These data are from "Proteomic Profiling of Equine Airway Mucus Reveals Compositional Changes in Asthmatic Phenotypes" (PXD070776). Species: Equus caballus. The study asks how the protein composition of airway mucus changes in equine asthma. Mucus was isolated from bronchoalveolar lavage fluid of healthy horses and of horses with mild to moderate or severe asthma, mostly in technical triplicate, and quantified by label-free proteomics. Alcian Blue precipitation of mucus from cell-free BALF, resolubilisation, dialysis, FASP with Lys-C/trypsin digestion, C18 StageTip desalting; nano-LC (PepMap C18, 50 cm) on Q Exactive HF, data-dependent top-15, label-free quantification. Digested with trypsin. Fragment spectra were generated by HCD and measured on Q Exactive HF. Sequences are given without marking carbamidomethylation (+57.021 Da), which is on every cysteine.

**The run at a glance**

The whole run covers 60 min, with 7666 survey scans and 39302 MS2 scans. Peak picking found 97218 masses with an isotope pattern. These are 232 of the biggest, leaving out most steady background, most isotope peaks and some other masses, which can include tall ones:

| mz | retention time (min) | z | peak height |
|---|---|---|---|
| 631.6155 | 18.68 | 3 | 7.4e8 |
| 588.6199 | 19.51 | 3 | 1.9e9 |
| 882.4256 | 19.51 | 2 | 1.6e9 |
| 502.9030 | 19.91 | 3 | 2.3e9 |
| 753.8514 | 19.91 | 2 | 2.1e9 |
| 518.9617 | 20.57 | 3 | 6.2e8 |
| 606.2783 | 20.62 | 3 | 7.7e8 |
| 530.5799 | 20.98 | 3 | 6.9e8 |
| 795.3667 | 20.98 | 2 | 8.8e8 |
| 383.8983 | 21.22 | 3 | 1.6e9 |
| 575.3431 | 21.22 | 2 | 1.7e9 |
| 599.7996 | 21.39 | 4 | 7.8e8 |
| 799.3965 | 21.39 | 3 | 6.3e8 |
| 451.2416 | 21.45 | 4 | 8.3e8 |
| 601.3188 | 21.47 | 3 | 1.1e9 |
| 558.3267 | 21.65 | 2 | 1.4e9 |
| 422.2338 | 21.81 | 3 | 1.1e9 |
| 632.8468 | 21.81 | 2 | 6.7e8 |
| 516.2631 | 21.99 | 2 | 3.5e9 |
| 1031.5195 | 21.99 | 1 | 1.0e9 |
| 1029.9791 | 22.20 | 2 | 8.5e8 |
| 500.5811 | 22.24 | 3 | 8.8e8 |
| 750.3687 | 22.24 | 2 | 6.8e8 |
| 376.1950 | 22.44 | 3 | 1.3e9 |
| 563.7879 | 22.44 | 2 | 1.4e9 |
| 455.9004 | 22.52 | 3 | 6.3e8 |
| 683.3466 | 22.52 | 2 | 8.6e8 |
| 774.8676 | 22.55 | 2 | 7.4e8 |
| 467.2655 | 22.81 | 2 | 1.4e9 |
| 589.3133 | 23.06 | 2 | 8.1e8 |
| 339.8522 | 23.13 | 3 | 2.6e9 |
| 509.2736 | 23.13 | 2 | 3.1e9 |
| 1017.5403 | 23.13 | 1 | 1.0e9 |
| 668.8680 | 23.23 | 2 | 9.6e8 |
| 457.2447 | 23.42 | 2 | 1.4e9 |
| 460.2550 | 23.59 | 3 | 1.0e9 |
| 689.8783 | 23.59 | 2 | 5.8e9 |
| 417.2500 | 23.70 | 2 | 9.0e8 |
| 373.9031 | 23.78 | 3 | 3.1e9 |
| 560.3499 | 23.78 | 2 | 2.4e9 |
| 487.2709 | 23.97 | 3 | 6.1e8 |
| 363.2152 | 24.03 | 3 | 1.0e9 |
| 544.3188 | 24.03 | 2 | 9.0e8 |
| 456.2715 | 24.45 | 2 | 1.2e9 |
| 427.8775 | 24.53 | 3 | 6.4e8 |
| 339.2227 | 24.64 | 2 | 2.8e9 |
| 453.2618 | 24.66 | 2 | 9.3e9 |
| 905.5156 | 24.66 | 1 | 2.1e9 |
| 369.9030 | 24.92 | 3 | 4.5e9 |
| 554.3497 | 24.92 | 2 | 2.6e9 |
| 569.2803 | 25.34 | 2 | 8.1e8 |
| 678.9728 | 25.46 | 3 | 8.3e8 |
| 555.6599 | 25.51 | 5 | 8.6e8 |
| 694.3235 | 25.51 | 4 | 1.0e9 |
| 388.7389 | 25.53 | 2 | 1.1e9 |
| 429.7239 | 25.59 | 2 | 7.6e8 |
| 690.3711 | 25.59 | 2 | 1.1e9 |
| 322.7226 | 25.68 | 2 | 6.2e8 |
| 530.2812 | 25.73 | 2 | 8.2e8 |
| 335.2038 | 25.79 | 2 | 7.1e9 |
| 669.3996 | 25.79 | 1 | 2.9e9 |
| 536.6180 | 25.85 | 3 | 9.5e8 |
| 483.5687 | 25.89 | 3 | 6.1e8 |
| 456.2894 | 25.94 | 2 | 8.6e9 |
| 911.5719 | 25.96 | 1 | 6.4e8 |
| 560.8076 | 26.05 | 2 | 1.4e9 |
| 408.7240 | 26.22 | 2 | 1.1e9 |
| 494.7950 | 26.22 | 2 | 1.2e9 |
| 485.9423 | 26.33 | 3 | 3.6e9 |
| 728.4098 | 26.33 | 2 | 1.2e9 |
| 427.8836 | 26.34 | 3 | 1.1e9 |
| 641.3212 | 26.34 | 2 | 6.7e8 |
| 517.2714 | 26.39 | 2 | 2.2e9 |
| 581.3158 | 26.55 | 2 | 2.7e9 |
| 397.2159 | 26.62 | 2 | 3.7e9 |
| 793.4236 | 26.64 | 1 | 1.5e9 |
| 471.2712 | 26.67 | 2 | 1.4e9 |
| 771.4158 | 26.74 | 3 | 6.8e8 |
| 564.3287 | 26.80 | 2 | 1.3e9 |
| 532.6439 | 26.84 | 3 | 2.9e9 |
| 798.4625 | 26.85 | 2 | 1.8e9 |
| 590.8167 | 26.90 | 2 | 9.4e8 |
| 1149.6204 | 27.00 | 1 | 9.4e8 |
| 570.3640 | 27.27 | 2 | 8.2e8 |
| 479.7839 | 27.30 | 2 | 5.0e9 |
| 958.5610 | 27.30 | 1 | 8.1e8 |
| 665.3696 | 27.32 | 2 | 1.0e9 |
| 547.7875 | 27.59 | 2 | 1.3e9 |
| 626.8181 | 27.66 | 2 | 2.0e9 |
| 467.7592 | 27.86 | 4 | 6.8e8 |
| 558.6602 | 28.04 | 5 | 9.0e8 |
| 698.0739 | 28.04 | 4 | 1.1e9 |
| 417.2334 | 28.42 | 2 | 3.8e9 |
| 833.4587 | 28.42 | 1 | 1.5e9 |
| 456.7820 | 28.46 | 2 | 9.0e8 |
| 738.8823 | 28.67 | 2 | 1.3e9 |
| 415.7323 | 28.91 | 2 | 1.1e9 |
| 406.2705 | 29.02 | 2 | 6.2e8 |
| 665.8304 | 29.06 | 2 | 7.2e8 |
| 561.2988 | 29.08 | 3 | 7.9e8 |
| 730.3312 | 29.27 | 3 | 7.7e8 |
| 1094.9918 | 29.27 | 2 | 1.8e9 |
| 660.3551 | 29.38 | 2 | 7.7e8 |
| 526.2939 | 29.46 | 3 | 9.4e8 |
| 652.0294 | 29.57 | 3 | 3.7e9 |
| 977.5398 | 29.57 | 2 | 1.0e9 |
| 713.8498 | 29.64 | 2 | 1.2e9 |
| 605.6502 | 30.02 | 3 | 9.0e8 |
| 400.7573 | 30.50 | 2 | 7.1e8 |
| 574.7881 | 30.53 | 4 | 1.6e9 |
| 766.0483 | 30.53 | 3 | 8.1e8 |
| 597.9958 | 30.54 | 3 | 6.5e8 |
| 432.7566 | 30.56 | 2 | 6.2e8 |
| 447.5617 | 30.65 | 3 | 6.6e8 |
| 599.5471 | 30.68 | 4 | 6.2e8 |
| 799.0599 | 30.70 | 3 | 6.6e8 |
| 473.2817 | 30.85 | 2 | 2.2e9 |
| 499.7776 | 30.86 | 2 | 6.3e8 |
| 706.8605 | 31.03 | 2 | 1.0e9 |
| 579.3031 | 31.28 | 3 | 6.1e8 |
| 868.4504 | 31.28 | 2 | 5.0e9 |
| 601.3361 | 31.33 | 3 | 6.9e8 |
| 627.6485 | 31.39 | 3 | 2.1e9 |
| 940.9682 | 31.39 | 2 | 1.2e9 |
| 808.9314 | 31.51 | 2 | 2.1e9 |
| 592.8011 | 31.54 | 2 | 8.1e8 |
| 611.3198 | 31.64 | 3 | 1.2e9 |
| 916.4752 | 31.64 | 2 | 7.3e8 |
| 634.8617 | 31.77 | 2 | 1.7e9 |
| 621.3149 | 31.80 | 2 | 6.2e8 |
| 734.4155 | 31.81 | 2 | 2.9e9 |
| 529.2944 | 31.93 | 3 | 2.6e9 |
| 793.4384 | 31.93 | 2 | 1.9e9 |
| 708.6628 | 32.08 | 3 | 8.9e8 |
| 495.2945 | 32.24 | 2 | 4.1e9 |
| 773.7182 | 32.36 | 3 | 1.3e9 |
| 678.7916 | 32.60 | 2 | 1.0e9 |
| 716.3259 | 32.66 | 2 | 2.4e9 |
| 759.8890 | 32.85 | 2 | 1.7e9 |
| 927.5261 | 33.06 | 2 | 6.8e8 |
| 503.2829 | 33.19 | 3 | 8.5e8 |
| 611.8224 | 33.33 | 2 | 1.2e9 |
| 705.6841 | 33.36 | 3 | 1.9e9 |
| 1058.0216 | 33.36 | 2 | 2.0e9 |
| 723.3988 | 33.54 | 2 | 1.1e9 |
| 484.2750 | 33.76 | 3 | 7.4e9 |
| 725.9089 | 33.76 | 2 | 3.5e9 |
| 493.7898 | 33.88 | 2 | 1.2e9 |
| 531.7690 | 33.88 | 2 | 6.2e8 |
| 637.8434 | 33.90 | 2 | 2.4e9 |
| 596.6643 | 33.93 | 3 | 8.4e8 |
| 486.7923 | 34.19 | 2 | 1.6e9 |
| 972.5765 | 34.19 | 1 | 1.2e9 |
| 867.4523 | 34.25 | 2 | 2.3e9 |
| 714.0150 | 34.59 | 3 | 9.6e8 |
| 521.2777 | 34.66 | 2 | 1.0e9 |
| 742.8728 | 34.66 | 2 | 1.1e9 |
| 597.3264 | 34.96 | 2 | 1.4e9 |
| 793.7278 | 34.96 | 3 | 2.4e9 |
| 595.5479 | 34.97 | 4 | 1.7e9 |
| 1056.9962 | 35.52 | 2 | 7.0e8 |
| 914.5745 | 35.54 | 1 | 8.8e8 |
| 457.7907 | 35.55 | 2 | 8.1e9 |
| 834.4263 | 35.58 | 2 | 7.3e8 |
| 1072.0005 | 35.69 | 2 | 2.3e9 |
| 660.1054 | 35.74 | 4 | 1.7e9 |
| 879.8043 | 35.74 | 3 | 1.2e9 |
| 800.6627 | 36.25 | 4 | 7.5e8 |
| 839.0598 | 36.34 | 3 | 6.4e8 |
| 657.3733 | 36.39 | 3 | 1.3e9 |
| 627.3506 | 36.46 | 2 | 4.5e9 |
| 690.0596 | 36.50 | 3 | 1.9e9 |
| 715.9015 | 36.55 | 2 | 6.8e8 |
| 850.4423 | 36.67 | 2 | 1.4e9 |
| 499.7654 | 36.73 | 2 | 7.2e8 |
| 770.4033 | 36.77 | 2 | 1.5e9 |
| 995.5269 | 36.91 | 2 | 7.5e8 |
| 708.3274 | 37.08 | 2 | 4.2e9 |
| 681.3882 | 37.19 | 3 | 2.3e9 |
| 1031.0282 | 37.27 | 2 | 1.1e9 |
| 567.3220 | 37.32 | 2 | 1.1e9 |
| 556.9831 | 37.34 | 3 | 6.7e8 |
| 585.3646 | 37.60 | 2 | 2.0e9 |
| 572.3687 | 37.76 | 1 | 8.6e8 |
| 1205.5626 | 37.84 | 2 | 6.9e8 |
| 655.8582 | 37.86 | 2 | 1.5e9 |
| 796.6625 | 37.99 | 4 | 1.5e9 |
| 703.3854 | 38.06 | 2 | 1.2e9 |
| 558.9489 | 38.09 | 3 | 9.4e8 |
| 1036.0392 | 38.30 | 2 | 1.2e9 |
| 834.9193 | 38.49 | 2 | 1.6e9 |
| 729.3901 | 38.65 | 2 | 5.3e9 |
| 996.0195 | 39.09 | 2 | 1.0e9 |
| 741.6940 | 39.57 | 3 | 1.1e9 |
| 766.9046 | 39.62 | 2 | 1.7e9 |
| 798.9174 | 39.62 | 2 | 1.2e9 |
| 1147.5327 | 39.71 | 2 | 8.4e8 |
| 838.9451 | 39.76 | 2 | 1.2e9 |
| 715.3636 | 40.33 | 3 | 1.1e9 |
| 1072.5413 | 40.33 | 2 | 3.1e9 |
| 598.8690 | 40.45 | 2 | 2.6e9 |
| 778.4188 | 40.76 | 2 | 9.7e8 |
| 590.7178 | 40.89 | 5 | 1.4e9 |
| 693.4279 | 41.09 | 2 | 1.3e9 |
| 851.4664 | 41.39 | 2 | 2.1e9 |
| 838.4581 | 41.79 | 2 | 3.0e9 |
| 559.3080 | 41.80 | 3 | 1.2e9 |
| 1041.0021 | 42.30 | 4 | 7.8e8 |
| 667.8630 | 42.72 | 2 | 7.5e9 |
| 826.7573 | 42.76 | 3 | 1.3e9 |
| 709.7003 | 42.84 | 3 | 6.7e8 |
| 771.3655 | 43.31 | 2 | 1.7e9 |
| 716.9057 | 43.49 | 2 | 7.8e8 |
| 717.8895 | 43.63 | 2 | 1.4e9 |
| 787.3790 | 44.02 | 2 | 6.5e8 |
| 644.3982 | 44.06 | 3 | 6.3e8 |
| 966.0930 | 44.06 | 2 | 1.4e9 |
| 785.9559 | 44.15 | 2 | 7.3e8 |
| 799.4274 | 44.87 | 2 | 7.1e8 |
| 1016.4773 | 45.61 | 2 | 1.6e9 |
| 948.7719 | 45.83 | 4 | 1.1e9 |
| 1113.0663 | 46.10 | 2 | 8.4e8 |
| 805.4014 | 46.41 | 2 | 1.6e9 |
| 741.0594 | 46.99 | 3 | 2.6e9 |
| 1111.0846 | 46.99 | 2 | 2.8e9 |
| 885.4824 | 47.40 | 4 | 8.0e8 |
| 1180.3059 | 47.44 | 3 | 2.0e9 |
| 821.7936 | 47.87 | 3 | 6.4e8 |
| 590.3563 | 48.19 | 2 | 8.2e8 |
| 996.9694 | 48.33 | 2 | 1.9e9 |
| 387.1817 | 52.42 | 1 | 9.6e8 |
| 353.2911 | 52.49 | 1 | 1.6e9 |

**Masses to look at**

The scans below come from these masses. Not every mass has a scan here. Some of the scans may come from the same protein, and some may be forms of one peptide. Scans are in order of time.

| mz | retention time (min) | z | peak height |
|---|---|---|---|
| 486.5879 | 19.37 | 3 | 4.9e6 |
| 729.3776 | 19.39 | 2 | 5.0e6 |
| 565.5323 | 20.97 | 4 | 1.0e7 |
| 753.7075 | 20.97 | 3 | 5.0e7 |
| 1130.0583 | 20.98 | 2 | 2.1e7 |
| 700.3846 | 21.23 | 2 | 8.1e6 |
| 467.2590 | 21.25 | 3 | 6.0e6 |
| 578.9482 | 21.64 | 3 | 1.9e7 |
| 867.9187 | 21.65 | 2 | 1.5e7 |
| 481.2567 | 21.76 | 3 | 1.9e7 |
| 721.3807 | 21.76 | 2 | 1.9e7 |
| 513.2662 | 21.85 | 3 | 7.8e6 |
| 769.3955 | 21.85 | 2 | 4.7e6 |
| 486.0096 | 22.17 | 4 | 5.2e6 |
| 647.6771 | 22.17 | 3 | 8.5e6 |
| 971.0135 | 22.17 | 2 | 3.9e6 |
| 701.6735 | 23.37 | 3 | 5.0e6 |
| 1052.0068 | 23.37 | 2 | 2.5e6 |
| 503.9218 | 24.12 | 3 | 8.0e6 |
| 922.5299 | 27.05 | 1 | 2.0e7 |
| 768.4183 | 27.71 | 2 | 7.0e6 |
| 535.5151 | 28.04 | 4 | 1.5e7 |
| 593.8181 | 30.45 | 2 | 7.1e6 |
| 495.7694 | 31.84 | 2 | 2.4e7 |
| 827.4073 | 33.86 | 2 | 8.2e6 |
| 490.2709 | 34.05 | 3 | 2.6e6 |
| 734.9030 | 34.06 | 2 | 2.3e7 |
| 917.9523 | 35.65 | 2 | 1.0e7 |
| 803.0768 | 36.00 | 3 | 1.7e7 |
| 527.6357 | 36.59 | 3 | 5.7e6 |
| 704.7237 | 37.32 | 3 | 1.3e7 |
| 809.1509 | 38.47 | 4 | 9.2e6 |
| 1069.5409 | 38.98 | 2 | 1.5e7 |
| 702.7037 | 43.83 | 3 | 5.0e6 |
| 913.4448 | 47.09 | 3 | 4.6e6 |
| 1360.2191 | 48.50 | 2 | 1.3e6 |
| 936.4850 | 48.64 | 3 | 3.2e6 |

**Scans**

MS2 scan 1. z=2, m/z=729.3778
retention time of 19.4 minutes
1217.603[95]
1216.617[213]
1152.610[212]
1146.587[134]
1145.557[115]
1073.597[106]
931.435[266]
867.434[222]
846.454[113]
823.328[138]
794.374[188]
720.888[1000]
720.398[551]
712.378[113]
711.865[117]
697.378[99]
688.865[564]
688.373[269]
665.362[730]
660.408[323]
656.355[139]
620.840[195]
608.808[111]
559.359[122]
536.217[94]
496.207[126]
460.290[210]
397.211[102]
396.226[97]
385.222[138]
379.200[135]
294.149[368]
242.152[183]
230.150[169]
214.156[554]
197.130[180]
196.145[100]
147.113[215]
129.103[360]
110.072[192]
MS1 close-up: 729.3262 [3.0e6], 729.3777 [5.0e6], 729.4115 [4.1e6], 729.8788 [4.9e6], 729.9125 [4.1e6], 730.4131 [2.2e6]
Fragment assignments:
110.07,imm. H
129.10,y1-H2O
147.11,y1
214.16,a2
230.15,y2-CH4SO
242.15,b2
294.15,y2
396.23,b4-H2O
397.21,b4-NH3
496.21,y4
608.81,y11^2
697.38,parent-CH4SO^2
794.37,y7
846.45,b8-NH3
867.43,y8-CH4SO
931.44,y8
1145.56,y10
1146.59,b11-H2O
1152.61,y11-CH4SO
1216.62,y11
First choice: QIATLHAQVSDM(ox)K
Match confidence: 0.99
Not ruled out: none found
Source protein: Myosin-9 (MYH9, F6X485)

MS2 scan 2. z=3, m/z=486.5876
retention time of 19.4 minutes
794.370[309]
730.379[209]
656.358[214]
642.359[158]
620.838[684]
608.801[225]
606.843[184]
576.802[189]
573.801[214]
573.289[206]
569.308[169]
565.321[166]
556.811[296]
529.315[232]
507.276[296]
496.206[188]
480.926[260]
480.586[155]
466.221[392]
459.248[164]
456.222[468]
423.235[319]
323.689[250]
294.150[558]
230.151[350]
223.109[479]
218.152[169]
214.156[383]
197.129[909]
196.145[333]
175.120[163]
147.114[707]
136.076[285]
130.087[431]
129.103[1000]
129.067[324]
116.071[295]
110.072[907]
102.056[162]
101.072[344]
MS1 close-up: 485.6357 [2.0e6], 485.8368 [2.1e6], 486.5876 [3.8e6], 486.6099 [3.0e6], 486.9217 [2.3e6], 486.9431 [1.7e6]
The same neutral mass as scan 1, at another charge and at about the same time. Recurring here: that scan's y1, y2, y4, y7 and y11^2.
Fragment assignments:
101.07,a1
110.07,imm. H
129.10,y1-H2O
130.09,y1-NH3
147.11,y1
214.16,a2
230.15,y2-CH4SO
294.15,y2
323.69,b6-H2O^2
423.24,b8-H2O^2
466.22,y8^2
480.59,parent-H2O^3
496.21,y4
573.29,y10^2
573.80,b11-H2O^2
576.80,y11-CH4SO^2
608.80,y11^2
730.38,y7-CH4SO
794.37,y7
First choice: QIATLHAQVSDM(ox)K
Match confidence: 0.99
Not ruled out: none found
Source protein: Myosin-9 (MYH9, F6X485)

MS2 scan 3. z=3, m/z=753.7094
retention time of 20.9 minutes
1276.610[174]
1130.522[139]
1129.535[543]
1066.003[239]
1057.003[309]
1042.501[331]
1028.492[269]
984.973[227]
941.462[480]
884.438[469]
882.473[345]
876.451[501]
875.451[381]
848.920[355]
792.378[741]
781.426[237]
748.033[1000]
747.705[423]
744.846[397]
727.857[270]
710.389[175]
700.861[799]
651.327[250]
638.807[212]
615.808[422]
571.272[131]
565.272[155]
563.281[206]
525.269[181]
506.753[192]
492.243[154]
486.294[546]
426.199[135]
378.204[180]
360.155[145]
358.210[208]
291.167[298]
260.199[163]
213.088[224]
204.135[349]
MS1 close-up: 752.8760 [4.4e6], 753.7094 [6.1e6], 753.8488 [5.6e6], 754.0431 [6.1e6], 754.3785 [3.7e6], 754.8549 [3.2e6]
Fragment assignments:
204.14,y2
291.17,y3
360.16,internal ANSS
378.20,y4
492.24,y5
506.75,b8^2
563.28,y6
571.27,b9^2
727.86,b12^2
747.71,parent-H2O^3
748.03,parent-NH3^3
792.38,b13^2
848.92,b14^2
884.44,b15^2
941.46,b16^2
984.97,b17^2
1028.49,b18^2
1057.00,b19^2
First choice: RQAQQERDELAEEIANSSGK
Match confidence: 0.99
Not ruled out: none found
Source protein: Myosin-9 (MYH9, F6X485)

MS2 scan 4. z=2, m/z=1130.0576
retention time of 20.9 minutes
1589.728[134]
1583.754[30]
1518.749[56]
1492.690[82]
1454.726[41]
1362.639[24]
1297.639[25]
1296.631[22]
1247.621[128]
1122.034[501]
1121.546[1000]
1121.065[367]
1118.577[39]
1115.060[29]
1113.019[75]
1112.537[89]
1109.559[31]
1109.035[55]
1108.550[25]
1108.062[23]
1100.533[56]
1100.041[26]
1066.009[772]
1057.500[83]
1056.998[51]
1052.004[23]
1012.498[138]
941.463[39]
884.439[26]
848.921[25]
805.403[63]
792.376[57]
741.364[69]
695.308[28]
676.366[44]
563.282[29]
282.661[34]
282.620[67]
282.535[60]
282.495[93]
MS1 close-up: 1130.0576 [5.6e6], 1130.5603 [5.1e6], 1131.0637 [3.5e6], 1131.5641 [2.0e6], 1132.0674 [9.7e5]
The same neutral mass as scan 3, in a different charge state and at about the same time. The peaks in common include that scan's b13^2, b14^2, b15^2, b16^2, b19^2 and y6.
Fragment assignments:
563.28,y6
676.37,y7
741.36,b6
792.38,b13^2
805.40,y8
848.92,b14^2
884.44,b15^2
941.46,b16^2
1012.50,b8
1052.00,y19^2
1057.00,b19^2
1057.50,b19^2+i
1118.58,y11
1121.07,parent-H2O^2
1121.55,parent-NH3^2
1247.62,y12
1362.64,y13
1518.75,y14
1583.75,b13
First choice: RQAQQERDELAEEIANSSGK
Match confidence: 0.99
Not ruled out: none found
Source protein: Myosin-9 (MYH9, F6X485)

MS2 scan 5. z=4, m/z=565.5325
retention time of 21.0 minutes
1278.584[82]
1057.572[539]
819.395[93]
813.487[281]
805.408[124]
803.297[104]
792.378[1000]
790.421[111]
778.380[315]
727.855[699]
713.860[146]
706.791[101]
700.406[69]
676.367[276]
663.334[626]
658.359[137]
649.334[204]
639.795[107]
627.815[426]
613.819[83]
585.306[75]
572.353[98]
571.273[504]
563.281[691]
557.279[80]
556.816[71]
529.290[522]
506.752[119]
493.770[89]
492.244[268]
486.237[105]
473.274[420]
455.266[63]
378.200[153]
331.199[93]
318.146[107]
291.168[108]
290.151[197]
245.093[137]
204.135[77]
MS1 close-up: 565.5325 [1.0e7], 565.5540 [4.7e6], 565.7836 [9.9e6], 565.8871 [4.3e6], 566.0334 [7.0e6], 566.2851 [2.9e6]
The same neutral mass as scan 4, in a different charge state and at about the same time. Recurring here: that scan's b13^2, y6, y7 and y8.
Fragment assignments:
204.14,y2
291.17,y3
378.20,y4
492.24,y5
506.75,b8^2
563.28,y6
571.27,b9^2
627.82,b10^2
658.36,y7-H2O
663.33,b11^2
676.37,y7
727.86,b12^2
792.38,b13^2
805.41,y8
First choice: RQAQQERDELAEEIANSSGK
Match confidence: 0.99
Not ruled out: none found
Source protein: Myosin-9 (MYH9, F6X485)

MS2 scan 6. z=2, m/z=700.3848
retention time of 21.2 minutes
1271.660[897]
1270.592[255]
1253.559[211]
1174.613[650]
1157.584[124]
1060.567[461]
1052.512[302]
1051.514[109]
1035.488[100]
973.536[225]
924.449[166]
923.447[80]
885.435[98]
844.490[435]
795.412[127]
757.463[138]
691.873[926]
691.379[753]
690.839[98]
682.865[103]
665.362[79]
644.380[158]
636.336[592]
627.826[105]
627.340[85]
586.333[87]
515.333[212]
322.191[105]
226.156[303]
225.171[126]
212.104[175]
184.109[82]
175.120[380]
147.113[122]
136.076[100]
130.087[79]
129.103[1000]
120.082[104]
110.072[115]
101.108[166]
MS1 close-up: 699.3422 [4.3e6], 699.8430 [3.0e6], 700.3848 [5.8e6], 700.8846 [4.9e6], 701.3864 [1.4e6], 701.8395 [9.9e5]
Fragment assignments:
101.11,a1
175.12,y1
184.11,internal PN-CO
212.10,internal PN
226.16,b2
322.19,b3-H2O
515.33,y4
627.83,y11-NH3^2
636.34,y11^2
644.38,y5
691.38,parent-H2O^2
691.87,parent-NH3^2
757.46,y6
844.49,y7
885.44,b8
973.54,y8
1060.57,y9
1157.58,y10-NH3
1174.61,y10
1271.66,y11
First choice: KPNSESLELQVR
Match confidence: 0.99
Not ruled out: none found
Source protein: Extended synaptotagmin-1 (ESYT1, A0A9L0S221)

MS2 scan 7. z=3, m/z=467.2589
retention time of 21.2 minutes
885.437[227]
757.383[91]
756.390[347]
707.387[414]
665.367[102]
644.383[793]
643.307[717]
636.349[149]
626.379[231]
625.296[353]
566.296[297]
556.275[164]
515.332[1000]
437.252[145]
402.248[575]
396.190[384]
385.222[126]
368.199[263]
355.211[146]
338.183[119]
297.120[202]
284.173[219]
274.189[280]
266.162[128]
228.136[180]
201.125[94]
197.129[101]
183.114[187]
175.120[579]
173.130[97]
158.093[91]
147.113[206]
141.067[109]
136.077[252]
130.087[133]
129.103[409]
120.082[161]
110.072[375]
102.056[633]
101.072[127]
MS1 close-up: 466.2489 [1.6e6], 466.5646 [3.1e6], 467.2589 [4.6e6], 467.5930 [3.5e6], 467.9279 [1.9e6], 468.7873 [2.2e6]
The same neutral mass as scan 6, at another charge and at about the same time. Recurring here: that scan's b8, y1 and y4.
Fragment assignments:
101.07,imm. Q
102.06,imm. E
158.09,y1-NH3
173.13,internal SL-CO
175.12,y1
183.11,internal SL-H2O
201.13,internal SL
228.14,internal QV
274.19,y2
385.22,y3-NH3
402.25,y3
515.33,y4
556.28,b5
625.30,b6-H2O
643.31,b6
756.39,b7
885.44,b8
First choice: KPNSESLELQVR
Match confidence: 0.99
Not ruled out: none found
Source protein: Extended synaptotagmin-1 (ESYT1, A0A9L0S221)

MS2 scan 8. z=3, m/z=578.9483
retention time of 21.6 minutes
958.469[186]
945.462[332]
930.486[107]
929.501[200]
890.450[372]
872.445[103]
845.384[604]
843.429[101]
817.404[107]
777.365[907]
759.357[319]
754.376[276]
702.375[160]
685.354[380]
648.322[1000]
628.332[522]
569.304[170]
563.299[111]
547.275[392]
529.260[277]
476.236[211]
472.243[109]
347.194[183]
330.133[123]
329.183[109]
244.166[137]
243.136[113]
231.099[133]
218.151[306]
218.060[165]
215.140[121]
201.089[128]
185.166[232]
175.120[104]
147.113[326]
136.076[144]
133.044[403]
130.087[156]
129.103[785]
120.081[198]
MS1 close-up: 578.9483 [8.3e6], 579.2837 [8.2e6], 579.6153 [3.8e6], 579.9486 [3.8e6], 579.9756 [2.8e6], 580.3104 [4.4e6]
Fragment assignments:
129.10,y1-H2O
130.09,y1-NH3
133.04,imm. C(cam)
147.11,y1
201.09,internal AE
215.14,internal LE-CO
218.06,internal GC
218.15,y2
231.10,internal ET
243.14,internal LE
329.18,y3-H2O
330.13,internal AEE
347.19,y3
472.24,b4
476.24,y4
529.26,b5
547.28,y5
628.33,b6
648.32,y6
685.35,b7
777.37,y7
845.38,b8
872.45,y8-H2O
890.45,y8
958.47,b9
First choice: KVEDGVGCLETAEEAK
Match confidence: 0.99
Not ruled out: none found
Source protein: Myosin-9 (MYH9, F6X485)

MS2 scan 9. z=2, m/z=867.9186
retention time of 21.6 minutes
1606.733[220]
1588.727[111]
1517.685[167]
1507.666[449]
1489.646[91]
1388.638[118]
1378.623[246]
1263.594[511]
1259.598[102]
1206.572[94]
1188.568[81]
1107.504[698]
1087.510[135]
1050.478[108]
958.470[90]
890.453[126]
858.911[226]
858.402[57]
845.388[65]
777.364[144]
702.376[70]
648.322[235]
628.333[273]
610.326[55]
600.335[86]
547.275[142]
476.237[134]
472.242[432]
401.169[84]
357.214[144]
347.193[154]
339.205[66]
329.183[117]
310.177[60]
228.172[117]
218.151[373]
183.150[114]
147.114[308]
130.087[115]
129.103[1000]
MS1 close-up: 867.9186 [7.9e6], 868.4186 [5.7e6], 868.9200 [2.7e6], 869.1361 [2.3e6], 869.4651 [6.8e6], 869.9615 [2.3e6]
The same neutral mass as scan 8, at another charge and at about the same time. Recurring here: scan 8's y1, y2, y3, y4, y5, y6, y7 and y8.
Fragment assignments:
129.10,y1-H2O
130.09,y1-NH3
147.11,y1
218.15,y2
228.17,b2
329.18,y3-H2O
339.21,b3-H2O
347.19,y3
357.21,b3
401.17,internal VEDG
472.24,b4
476.24,y4
547.28,y5
600.34,a6
610.33,b6-H2O
628.33,b6
648.32,y6
777.36,y7
845.39,b8
858.91,parent-H2O^2
890.45,y8
958.47,b9
1050.48,y9
1087.51,b10
1107.50,y10
1188.57,b11
1206.57,y11
1259.60,b12
1263.59,y12
1378.62,y13
1388.64,b13
1489.65,y14-H2O
1507.67,y14
1517.69,b14
1588.73,b15
1606.73,y15
First choice: KVEDGVGCLETAEEAK
Match confidence: 0.99
Not ruled out: none found
Source protein: Myosin-9 (MYH9, F6X485)

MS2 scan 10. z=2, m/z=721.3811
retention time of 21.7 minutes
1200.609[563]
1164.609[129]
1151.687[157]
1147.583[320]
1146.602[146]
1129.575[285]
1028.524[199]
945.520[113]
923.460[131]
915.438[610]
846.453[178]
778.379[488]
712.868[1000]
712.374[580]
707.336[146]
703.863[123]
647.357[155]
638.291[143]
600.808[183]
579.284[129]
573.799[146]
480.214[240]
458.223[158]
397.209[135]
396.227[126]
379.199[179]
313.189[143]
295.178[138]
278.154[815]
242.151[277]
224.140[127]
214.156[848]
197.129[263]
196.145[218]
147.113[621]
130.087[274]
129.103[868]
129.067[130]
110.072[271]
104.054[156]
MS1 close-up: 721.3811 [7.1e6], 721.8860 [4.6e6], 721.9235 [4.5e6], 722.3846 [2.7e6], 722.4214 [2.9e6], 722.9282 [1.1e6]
Against scan 2, the neutral mass is about 15.99 Da lighter. Shared peaks include that scan's y1. Shifted by that mass, divided by the ion's charge: that scan's y2 to 278.15, y4 to 480.21, y7 to 778.38, y8^2 to 458.22, y11^2 to 600.81.
Fragment assignments:
104.05,imm. M
110.07,imm. H
129.10,y1-H2O
130.09,y1-NH3
147.11,y1
214.16,a2
224.14,b2-H2O
242.15,b2
278.15,y2
295.18,b3-H2O
313.19,b3
396.23,b4-H2O
397.21,b4-NH3
458.22,y8^2
480.21,y4
573.80,b11-H2O^2
579.28,y5
600.81,y11^2
647.36,b6-NH3
707.34,y6
712.37,parent-H2O^2
712.87,parent-NH3^2
778.38,y7
846.45,b8-NH3
915.44,y8
945.52,b9-NH3
1028.52,y9
1129.58,y10
1146.60,b11-H2O
1147.58,b11-NH3
1164.61,b11
1200.61,y11
First choice: QIATLHAQVSDMK
Match confidence: 0.99
Not ruled out: none found
Source protein: Myosin-9 (MYH9, F6X485)

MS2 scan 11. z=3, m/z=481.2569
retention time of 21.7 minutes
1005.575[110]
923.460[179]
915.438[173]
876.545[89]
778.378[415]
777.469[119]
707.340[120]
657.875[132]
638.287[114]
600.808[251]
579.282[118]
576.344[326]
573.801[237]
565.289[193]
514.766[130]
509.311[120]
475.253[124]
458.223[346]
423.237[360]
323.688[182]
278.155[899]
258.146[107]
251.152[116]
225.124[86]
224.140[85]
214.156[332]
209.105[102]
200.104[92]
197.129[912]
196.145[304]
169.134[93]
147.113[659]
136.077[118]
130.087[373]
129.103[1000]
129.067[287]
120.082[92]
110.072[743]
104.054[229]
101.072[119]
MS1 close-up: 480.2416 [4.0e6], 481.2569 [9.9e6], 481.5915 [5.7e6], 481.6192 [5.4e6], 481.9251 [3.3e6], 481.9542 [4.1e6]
The same neutral mass as scan 10, in a different charge state and at about the same time. Recurring here: that scan's y1, y2, y5, y6, y7, y8, y8^2 and y11^2.
Fragment assignments:
101.07,a1
104.05,imm. M
110.07,imm. H
129.10,y1-H2O
130.09,y1-NH3
147.11,y1
200.10,internal AQ
209.11,internal HA
214.16,a2
224.14,b2-H2O
225.12,b2-NH3
251.15,internal LH
278.16,y2
323.69,b6-H2O^2
423.24,b8-H2O^2
458.22,y8^2
475.25,parent-H2O^3
509.31,b5-H2O
514.77,y9^2
565.29,y10^2
573.80,b11-H2O^2
579.28,y5
600.81,y11^2
707.34,y6
778.38,y7
915.44,y8
First choice: QIATLHAQVSDMK
Match confidence: 0.99
Not ruled out: none found
Source protein: Myosin-9 (MYH9, F6X485)

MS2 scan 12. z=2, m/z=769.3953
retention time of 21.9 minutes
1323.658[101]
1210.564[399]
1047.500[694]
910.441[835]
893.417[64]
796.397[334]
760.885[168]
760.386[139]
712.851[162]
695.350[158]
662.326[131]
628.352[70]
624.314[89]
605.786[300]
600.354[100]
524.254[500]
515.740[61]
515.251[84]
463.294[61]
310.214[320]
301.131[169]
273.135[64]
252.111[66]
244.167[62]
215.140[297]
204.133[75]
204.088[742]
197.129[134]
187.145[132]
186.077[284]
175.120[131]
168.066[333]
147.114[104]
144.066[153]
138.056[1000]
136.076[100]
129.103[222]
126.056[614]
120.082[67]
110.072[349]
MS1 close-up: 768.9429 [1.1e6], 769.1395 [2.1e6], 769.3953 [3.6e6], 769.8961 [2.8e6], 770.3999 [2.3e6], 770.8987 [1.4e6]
Fragment assignments:
110.07,imm. H
120.08,imm. F
136.08,imm. Y
175.12,y1
187.15,a2
197.13,b2-H2O
215.14,b2
252.11,internal HN
273.14,internal YH-CO
301.13,internal YH
310.21,b3-H2O
515.25,y9-H2O^2
515.74,y9-NH3^2
524.25,y9^2
600.35,a5
605.79,y10^2
624.31,y5
628.35,b5
662.33,y11^2
695.35,y6
712.85,y12^2
760.39,parent-H2O^2
760.89,parent-NH3^2
796.40,y7
893.42,y8-NH3
910.44,y8
1047.50,y9
1210.56,y10
1323.66,y11
First choice: ITIYHNTASNTFR
Match confidence: 0.99
Not ruled out: none found
Source protein: Ena/VASP-like protein (EVL, F6Q6R0)

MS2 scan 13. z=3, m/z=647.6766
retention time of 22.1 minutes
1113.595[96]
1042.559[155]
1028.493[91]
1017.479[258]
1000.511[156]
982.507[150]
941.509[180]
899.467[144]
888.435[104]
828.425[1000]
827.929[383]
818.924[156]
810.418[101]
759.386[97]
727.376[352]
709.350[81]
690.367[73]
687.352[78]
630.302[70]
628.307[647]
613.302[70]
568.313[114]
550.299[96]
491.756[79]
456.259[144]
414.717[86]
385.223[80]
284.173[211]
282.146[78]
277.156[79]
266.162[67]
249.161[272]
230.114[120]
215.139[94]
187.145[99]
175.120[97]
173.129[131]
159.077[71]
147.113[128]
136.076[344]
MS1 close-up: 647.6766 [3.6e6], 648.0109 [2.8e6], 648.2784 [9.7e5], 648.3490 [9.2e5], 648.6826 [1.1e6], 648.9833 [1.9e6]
Fragment assignments:
136.08,imm. Y
147.11,y1
159.08,b2
187.15,internal TL-CO
215.14,internal TL
266.16,y2-H2O
282.15,internal PPS
284.17,y2
385.22,y3
414.72,b8^2
456.26,y4
491.76,b10-H2O^2
550.30,b6-H2O
568.31,b6
613.30,internal PPSPYA
628.31,y6
687.35,y13^2
727.38,y7
810.42,b8-H2O
818.92,y16-H2O^2
827.93,y16^2
828.43,b8
899.47,b9
941.51,y9
982.51,b10-H2O
1000.51,b10
1042.56,y10
1113.60,b11
First choice: GTKPPSPYATLTVGDATHK
Match confidence: 0.99
Not ruled out: none found
Source protein: Extended synaptotagmin-1 (ESYT1, A0A9L0S221)

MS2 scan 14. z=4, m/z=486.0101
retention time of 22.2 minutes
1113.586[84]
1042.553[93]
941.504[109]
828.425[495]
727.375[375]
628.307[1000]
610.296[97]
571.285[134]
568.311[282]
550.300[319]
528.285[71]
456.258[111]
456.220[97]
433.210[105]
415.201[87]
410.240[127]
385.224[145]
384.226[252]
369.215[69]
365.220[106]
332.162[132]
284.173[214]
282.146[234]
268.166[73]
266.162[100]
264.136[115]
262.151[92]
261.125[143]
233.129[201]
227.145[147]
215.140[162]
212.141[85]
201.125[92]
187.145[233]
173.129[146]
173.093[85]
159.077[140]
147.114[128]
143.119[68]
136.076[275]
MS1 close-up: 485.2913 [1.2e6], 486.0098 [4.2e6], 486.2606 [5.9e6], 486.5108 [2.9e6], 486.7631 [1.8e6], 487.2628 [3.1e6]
The same neutral mass as scan 13, in a different charge state and at about the same time. The peaks in common include that scan's y1, y2, y3, y4, y6, y7, y9 and y10.
Fragment assignments:
136.08,imm. Y
147.11,y1
159.08,b2
173.09,internal AT
173.13,internal TV-CO
187.15,internal TL-CO
201.13,internal TV
215.14,internal TL
233.13,internal PY-CO
261.13,internal PY
264.14,internal PPS-H2O
266.16,y2-H2O
282.15,internal PPS
284.17,y2
332.16,internal PYA
384.23,b4
385.22,y3
410.24,internal KPPS
433.21,internal PYAT
456.26,y4
550.30,b6-H2O
568.31,b6
571.29,y5
610.30,y6-H2O
628.31,y6
727.38,y7
828.43,b8
941.50,y9
1042.55,y10
1113.59,b11
First choice: GTKPPSPYATLTVGDATHK
Match confidence: 0.99
Not ruled out: none found
Source protein: Extended synaptotagmin-1 (ESYT1, A0A9L0S221)

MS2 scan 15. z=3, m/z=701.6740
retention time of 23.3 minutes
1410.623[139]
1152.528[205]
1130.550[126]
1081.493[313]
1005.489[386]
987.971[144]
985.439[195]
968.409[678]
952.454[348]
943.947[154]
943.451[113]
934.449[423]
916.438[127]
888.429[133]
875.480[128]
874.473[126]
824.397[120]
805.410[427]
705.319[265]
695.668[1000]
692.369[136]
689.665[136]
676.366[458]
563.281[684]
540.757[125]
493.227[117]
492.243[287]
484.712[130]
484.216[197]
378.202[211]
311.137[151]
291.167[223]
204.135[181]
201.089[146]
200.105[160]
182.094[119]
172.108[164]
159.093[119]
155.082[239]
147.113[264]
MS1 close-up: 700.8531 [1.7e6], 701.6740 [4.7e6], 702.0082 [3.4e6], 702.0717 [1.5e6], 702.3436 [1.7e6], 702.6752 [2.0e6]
Relative to scan 4, the neutral mass is about 156.10 Da lighter. Recurring here: that scan's y6, y7 and y8.
Fragment assignments:
147.11,y1
172.11,a2
182.09,b2-H2O
200.11,b2
201.09,internal AE
204.14,y2
291.17,y3
311.14,b3-NH3
378.20,y4
484.22,b8-H2O^2
484.71,b8-NH3^2
492.24,y5
493.23,b8^2
540.76,b9-H2O^2
563.28,y6
676.37,y7
695.67,parent-H2O^3
705.32,b12-H2O^2
805.41,y8
824.40,y15^2
888.43,y16^2
916.44,y9-H2O
934.45,y9
943.45,y17-H2O^2
943.95,y17-NH3^2
952.45,y17^2
968.41,b8-NH3
985.44,b8
987.97,y18^2
1005.49,y10
1081.49,b9-NH3
1152.53,b10-NH3
1410.62,b12-NH3
First choice: QAQQERDELAEEIANSSGK
Match confidence: 0.99
Not ruled out: none found
Source protein: Myosin-9 (MYH9, F6X485)

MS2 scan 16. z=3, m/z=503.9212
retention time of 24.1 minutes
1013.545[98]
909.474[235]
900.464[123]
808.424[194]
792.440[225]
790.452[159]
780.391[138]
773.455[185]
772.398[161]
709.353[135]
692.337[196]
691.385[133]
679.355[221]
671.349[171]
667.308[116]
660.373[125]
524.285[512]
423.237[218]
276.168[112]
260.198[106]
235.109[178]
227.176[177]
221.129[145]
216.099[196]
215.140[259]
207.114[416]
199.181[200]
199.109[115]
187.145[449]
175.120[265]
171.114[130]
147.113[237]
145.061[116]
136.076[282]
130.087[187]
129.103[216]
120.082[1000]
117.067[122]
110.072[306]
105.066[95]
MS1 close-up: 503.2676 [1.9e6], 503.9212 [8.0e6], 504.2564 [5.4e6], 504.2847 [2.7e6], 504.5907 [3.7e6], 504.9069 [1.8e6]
Fragment assignments:
110.07,imm. H
117.07,a2
120.08,imm. F
145.06,b2
175.12,y1
276.17,y2
423.24,y3
524.29,y4
671.35,y5
772.40,y6
900.46,y7
1013.55,y8
First choice: GSNTHLQTFTFTR
Match confidence: 0.99
Not ruled out: none found
Source protein: Extended synaptotagmin-1 (ESYT1, A0A9L0S221)

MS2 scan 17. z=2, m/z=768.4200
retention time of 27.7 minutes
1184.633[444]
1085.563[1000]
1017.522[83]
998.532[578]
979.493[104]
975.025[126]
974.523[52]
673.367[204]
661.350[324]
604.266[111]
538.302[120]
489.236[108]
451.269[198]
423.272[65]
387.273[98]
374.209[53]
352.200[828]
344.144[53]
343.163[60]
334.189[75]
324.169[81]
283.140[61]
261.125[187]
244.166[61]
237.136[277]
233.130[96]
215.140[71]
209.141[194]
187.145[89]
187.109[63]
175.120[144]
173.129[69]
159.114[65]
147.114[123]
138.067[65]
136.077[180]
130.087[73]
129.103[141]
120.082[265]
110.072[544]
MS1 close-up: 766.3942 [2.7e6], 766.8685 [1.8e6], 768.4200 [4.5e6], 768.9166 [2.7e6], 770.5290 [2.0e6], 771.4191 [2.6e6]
Fragment assignments:
110.07,imm. H
159.11,internal VS-CO
175.12,y1
187.11,internal VS
187.15,a2
209.14,internal HV-CO
215.14,b2
237.14,internal HV
324.17,internal HVS
334.19,b3-H2O
343.16,internal LDN
352.20,b3
387.27,y3
423.27,a4
451.27,b4
538.30,b5
661.35,y12^2
673.37,y6
998.53,y9
1085.56,y10
1184.63,y11
First choice: TLHVSPLDNGDLVR
Match confidence: 0.99
Not ruled out: none found
Source protein: Tyrosine-protein phosphatase non-receptor type (PTPN6, F6U9W6)

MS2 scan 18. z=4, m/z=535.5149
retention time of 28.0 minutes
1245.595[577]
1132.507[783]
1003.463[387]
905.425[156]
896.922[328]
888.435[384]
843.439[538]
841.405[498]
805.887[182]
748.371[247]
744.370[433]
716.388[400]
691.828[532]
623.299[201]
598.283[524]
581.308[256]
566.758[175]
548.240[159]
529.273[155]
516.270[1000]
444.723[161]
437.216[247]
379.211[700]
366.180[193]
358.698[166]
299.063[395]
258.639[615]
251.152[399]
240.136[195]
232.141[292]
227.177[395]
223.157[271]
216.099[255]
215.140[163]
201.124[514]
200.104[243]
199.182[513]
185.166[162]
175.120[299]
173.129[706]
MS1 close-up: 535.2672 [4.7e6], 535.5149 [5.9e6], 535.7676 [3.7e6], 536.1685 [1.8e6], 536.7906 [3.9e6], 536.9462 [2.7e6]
Fragment assignments:
173.13,a2
175.12,y1
200.10,internal AQ
201.12,b2
216.10,internal SGA
223.16,internal LH-CO
232.14,y2
240.14,b3-H2O
251.15,internal LH
258.64,y4^2
358.70,y6^2
366.18,internal DLH
379.21,y3
437.22,internal ADLH
444.72,y8^2
516.27,y4
566.76,y10^2
623.30,y11^2
691.83,y12^2
716.39,y6
748.37,y13^2
805.89,y14^2
841.41,y15^2
888.44,y8
896.92,y16-NH3^2
1003.46,y9
1132.51,y10
1245.60,y11
First choice: LSGAQADLHIEDGDSIHFGR selected as M+1
Match confidence: 0.98
Not ruled out: none found
Source protein: Persulfide dioxygenase ETHE1, mitochondrial (ETHE1, F7CNI8)

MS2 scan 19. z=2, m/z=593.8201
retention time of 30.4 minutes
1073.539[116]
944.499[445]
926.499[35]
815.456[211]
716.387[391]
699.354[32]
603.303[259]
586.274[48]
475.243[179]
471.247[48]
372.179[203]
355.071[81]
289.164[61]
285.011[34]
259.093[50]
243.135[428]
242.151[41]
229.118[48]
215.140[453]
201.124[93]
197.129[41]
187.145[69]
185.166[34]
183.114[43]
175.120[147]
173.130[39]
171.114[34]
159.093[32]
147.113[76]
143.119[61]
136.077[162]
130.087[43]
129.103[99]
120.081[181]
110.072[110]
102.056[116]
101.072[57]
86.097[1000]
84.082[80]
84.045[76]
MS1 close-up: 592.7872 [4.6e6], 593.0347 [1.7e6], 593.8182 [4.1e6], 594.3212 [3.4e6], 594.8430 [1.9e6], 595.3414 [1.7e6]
Fragment assignments:
84.05,imm. E-H2O
86.10,imm. L/I
101.07,imm. Q
102.06,imm. E
159.09,imm. W
175.12,y1
201.12,internal EV-CO
215.14,a2
229.12,internal EV
242.15,internal LQ
243.14,b2
259.09,internal EE
289.16,y2
372.18,b3
471.25,b4
475.24,y3
586.27,y4-NH3
603.30,y4
699.35,y5-NH3
716.39,y5
815.46,y6
944.50,y7
1073.54,y8
First choice: LEEVLQWNR
Match confidence: 0.99
Not ruled out: none found
Source protein: Extended synaptotagmin-1 (ESYT1, A0A9L0S221)

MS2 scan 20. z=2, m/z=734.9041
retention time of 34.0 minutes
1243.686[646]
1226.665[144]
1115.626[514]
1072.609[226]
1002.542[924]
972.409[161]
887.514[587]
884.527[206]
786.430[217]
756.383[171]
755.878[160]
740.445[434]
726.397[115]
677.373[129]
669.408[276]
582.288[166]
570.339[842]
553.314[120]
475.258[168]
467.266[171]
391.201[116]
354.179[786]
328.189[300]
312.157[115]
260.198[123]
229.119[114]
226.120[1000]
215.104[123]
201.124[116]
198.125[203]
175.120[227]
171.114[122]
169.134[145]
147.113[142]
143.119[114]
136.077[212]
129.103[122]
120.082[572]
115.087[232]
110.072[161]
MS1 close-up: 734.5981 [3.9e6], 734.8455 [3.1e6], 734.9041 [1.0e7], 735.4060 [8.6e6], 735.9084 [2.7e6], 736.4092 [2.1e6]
Fragment assignments:
120.08,imm. F
143.12,internal AV-CO
171.11,internal AV
175.12,y1
198.13,a2
201.12,internal ID-CO
226.12,b2
229.12,internal ID
354.18,b3
467.27,b4
553.31,y5-NH3
570.34,y5
582.29,b5
669.41,y6
677.37,y12-H2O^2
726.40,parent-NH3^2
740.45,y7
887.51,y8
1002.54,y9
1115.63,y10
1226.67,y11-NH3
1243.69,y11
First choice: PQQIDFAVPANLR
Match confidence: 0.99
Not ruled out: none found
Source protein: Persulfide dioxygenase ETHE1, mitochondrial (ETHE1, F7CNI8)

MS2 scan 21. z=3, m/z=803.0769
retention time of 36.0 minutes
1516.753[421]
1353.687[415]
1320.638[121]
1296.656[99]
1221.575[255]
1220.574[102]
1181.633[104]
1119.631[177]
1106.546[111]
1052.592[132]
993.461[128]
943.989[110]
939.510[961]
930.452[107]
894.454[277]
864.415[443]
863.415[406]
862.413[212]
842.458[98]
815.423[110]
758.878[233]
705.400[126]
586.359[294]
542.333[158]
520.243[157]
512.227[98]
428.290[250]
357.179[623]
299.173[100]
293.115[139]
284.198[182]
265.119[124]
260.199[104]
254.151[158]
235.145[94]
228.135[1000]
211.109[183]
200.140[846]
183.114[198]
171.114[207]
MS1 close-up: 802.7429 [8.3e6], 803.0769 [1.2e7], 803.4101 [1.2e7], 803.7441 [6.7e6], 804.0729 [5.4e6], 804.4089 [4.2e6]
Fragment assignments: none
First choice: none found

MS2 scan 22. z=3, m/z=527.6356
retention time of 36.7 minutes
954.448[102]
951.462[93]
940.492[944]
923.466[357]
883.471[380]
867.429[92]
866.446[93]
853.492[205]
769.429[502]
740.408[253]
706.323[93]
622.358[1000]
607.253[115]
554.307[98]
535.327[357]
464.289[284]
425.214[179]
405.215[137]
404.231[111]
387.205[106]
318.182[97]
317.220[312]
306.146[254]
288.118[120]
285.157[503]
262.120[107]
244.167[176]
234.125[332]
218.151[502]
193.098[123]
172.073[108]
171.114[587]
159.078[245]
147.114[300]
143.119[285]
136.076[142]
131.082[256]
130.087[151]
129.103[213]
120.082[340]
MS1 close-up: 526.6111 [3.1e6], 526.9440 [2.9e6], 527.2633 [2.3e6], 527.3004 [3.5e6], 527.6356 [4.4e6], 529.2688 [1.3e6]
Fragment assignments:
131.08,a2
159.08,b2
288.12,b3
318.18,y5-H2O^2
554.31,y4
740.41,y6
853.49,y7
First choice: SAELAAALLSVHLER selected as M+1
Match confidence: 0.80
Not ruled out: none found
Source protein: Extended synaptotagmin-1 (ESYT1, A0A9L0S221), if the peptide is right

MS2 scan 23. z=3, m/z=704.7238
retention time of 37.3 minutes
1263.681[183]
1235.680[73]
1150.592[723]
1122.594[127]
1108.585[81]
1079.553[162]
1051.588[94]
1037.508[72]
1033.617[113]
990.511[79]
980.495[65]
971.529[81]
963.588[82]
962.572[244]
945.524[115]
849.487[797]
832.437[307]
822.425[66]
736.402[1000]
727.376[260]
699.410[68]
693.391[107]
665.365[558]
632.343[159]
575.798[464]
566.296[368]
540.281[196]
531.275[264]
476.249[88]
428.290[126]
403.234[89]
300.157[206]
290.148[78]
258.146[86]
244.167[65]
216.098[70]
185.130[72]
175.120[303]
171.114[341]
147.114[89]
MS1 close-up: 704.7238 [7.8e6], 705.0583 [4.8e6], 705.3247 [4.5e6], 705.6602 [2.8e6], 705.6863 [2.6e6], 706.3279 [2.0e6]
Fragment assignments:
171.11,b2
175.12,y1
185.13,internal AI
258.15,b3
290.15,y2
403.23,y3
531.28,b11-H2O^2
540.28,b11^2
566.30,y4
575.80,b12^2
632.34,b13^2
665.37,y5
693.39,y13^2
727.38,b7
736.40,y6
849.49,y7
962.57,y8
971.53,y18^2
990.51,b10-H2O
1033.62,y9
1079.55,b11
1122.59,a12
1150.59,b12
1235.68,a13
1263.68,b13
First choice: GISSRPEPPSAAILAVYLDR
Match confidence: 0.99
Not ruled out: none found
Source protein: Extended synaptotagmin-1 (ESYT1, A0A9L0S221)

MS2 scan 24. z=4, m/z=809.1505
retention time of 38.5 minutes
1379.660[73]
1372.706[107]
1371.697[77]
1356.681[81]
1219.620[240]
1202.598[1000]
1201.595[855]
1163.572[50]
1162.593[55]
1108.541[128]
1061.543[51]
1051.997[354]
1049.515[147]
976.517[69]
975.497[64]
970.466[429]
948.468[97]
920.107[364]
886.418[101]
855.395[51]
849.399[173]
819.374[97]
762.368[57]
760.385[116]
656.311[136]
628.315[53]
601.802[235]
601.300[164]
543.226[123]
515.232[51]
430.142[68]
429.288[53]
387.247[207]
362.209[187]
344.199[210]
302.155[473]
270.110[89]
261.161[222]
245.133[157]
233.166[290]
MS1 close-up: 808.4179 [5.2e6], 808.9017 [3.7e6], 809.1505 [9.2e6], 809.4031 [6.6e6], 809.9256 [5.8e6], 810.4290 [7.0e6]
Fragment assignments:
233.17,a2
261.16,b2
270.11,internal PGD
344.20,b3-H2O
362.21,b3
430.14,internal PGDC
543.23,internal PGDCL
601.80,y11-NH3^2
656.31,internal PGDCLI
762.37,y6
849.40,y7
886.42,y15^2
920.11,y24^3
948.47,y8
970.47,y17^2
1049.52,y9
1052.00,y18^2
1108.54,y19^2
1162.59,y10
1202.60,y11-NH3
1219.62,y11
1356.68,y12
1372.71,b12-H2O
1379.66,y24^2
First choice: IFTLPGDCLIYPAHDYHGLTVSTVEEER selected as M+1
Match confidence: 0.99
Not ruled out: none found
Source protein: Persulfide dioxygenase ETHE1, mitochondrial (ETHE1, F7CNI8)

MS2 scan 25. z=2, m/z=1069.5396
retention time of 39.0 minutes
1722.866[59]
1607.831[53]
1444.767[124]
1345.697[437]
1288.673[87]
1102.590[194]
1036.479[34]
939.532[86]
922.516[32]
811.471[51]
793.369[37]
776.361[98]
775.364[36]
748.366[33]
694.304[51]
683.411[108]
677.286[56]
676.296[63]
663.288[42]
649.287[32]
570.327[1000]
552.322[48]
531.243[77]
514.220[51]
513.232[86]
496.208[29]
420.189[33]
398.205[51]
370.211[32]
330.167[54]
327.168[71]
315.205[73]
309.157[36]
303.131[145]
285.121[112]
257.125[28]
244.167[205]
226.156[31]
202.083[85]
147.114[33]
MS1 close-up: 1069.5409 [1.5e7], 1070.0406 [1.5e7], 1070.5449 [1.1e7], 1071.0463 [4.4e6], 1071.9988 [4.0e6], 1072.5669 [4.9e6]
Fragment assignments: none
First choice: unidentified

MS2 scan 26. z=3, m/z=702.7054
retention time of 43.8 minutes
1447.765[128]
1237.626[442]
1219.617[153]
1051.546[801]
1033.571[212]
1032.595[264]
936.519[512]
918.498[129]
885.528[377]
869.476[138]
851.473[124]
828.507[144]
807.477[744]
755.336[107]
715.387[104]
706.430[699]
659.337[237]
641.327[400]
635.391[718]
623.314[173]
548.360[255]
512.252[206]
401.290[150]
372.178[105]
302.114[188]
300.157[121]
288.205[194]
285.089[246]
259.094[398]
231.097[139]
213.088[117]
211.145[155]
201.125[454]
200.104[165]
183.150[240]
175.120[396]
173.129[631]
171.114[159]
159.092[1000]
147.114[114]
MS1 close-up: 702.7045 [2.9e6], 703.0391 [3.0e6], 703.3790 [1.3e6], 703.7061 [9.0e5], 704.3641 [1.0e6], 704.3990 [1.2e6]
Fragment assignments:
159.09,imm. W
171.11,internal VA
173.13,a2
175.12,y1
183.15,internal PI-CO
200.10,internal AQ
201.13,b2
211.15,internal PI
213.09,internal ET-H2O
231.10,internal ET
288.21,y2
302.11,internal WD
401.29,y3
512.25,internal PIWD
548.36,y4
635.39,y5
641.33,b7-H2O
659.34,b7
706.43,y6
715.39,y12-H2O^2
807.48,y7
851.47,b9-H2O
869.48,b9
936.52,y8
1051.55,y9
1219.62,y10-H2O
1237.63,y10
1447.77,y12
First choice: TVAQTSAPIWDETASFLIR
Match confidence: 0.99
Not ruled out: none found
Source protein: Extended synaptotagmin-1 (ESYT1, A0A9L0S221)

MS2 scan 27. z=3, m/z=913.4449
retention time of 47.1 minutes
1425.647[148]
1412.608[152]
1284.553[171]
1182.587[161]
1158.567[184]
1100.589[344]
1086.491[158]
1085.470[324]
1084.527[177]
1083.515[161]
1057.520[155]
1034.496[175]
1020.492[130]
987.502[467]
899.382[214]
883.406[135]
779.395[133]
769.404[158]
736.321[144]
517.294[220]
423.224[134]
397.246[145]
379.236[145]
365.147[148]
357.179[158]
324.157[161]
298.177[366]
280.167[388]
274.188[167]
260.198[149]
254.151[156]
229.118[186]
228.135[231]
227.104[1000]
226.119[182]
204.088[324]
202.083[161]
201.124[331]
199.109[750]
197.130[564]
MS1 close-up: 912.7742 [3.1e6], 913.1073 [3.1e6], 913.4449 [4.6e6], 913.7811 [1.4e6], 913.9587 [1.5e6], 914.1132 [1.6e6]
Fragment assignments:
228.14,b2
736.32,y6
769.40,b7
899.38,y7
1085.47,y8
1284.55,y10
1412.61,y12
First choice: VQLDLAEIDLSQGAAQWYDLMDDK selected as M+1
Match confidence: 0.90
Not ruled out: none found
Source protein: Extended synaptotagmin-1 (ESYT1, A0A9L0S221)

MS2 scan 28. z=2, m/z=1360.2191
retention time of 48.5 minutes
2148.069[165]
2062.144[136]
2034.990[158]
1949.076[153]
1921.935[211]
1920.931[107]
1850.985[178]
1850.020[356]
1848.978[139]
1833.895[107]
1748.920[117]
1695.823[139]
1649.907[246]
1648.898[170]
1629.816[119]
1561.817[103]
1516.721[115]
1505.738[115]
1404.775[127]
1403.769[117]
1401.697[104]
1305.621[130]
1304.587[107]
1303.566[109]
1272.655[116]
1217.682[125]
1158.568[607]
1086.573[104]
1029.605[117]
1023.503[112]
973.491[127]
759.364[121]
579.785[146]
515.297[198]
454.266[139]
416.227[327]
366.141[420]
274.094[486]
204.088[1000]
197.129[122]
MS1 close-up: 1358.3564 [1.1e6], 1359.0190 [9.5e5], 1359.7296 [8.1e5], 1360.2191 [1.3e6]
Fragment assignments:
416.23,y4
454.27,b5-H2O
515.30,y5
759.36,y7
973.49,y9
1086.57,y10
1272.66,y11
1401.70,y12
1516.72,y13
1629.82,y14
1833.90,y16
1920.93,y17
1921.94,y17+i
2034.99,y18
2148.07,y19
First choice: VSLTAVLNSGFLDEWLTLEDVPSGR selected as M+1
Match confidence: 0.99
Not ruled out: none found
Source protein: Extended synaptotagmin-1 (ESYT1, A0A9L0S221)

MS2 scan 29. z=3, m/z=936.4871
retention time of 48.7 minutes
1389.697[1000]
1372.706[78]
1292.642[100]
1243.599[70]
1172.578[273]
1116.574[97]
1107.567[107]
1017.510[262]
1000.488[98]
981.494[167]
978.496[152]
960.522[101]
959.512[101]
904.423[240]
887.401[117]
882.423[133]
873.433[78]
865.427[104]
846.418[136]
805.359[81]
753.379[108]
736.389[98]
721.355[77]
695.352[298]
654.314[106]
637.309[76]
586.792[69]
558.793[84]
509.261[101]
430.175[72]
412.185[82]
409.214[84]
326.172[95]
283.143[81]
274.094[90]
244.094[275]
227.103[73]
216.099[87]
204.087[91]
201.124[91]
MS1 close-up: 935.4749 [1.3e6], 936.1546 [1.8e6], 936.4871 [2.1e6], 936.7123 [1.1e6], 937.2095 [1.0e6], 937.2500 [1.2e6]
Fragment assignments:
201.12,internal VT
216.10,internal NE-CO
244.09,internal NE
283.14,internal PGQ
409.21,y3
412.19,internal PGQE
430.18,b3
637.31,y5
654.31,internal PGQELE
695.35,y12^2
736.39,y6
805.36,b6
865.43,y7
887.40,b7-NH3
904.42,b7
960.52,y8-H2O
1000.49,b8-NH3
1017.51,b8
1107.57,y9
1116.57,b9
1292.64,y11
1389.70,y12
First choice: WNEVFEVIVTSIPGQELEVEVFDK selected as M+1
Match confidence: 0.99
Not ruled out: none found
Source protein: Extended synaptotagmin-1 (ESYT1, A0A9L0S221)

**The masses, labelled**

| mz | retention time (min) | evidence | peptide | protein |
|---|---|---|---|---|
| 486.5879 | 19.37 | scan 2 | QIATLHAQVSDM(ox)K | MYH9 |
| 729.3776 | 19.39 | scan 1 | QIATLHAQVSDM(ox)K | MYH9 |
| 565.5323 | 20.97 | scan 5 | RQAQQERDELAEEIANSSGK | MYH9 |
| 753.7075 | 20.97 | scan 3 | RQAQQERDELAEEIANSSGK | MYH9 |
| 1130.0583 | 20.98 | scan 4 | RQAQQERDELAEEIANSSGK | MYH9 |
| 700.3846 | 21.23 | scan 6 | KPNSESLELQVR | ESYT1 |
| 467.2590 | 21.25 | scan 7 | KPNSESLELQVR | ESYT1 |
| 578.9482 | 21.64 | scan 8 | KVEDGVGCLETAEEAK | MYH9 |
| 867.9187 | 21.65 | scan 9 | KVEDGVGCLETAEEAK | MYH9 |
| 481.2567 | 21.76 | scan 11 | QIATLHAQVSDMK | MYH9 |
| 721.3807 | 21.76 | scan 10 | QIATLHAQVSDMK | MYH9 |
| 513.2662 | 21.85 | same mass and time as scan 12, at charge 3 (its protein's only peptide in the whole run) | ITIYHNTASNTFR | EVL (rests on one peptide) |
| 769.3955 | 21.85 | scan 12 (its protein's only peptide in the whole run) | ITIYHNTASNTFR | EVL (rests on one peptide) |
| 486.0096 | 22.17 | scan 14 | GTKPPSPYATLTVGDATHK | ESYT1 |
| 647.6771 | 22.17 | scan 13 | GTKPPSPYATLTVGDATHK | ESYT1 |
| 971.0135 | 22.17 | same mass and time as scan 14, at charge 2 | GTKPPSPYATLTVGDATHK | ESYT1 |
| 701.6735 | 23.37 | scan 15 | QAQQERDELAEEIANSSGK | MYH9 |
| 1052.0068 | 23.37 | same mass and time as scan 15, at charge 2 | QAQQERDELAEEIANSSGK | MYH9 |
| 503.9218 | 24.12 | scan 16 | GSNTHLQTFTFTR | ESYT1 |
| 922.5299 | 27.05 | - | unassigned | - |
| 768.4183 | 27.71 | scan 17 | TLHVSPLDNGDLVR | PTPN6 |
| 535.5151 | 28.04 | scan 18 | LSGAQADLHIEDGDSIHFGR selected as M+1 | ETHE1 |
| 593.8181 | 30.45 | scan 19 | LEEVLQWNR | ESYT1 |
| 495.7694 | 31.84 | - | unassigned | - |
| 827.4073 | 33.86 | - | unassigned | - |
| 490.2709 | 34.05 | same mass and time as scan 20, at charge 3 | PQQIDFAVPANLR | ETHE1 |
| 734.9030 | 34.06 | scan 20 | PQQIDFAVPANLR | ETHE1 |
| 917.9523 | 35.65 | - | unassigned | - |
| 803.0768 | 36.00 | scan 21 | unassigned | - |
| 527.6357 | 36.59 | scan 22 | SAELAAALLSVHLER selected as M+1 (uncertain) | ESYT1, if the peptide is right |
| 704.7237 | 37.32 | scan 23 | GISSRPEPPSAAILAVYLDR | ESYT1 |
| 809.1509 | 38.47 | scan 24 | IFTLPGDCLIYPAHDYHGLTVSTVEEER selected as M+1 | ETHE1 |
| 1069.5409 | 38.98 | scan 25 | unassigned | - |
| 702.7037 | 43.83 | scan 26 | TVAQTSAPIWDETASFLIR | ESYT1 |
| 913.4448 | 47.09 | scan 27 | VQLDLAEIDLSQGAAQWYDLMDDK selected as M+1 | ESYT1 |
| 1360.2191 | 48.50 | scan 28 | VSLTAVLNSGFLDEWLTLEDVPSGR selected as M+1 | ESYT1 |
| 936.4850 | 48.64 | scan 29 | WNEVFEVIVTSIPGQELEVEVFDK selected as M+1 | ESYT1 |

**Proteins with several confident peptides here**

- Scans 1, 2, 3, 4, 5, 8, 9, 10, 11 and 15: 4 peptides of Myosin-9 (MYH9, F6X485). These scans cover residues 1379-1391, 1393-1408 and 1718-1737 of its 1981 residues.
- Scans 6, 7, 13, 14, 16, 19, 23, 26, 27, 28 and 29: 9 peptides of Extended synaptotagmin-1 (ESYT1, A0A9L0S221). These scans cover residues 147-159, 434-462, 676-699, 712-736, 791-809, 812-842 and 1052-1075 of its 1080 residues. Scan 22 may belong here too.
- Scans 18, 20 and 24: 3 peptides of Persulfide dioxygenase ETHE1, mitochondrial (ETHE1, F7CNI8). These scans cover residues 105-124, 182-209 and 234-246 of its 254 residues.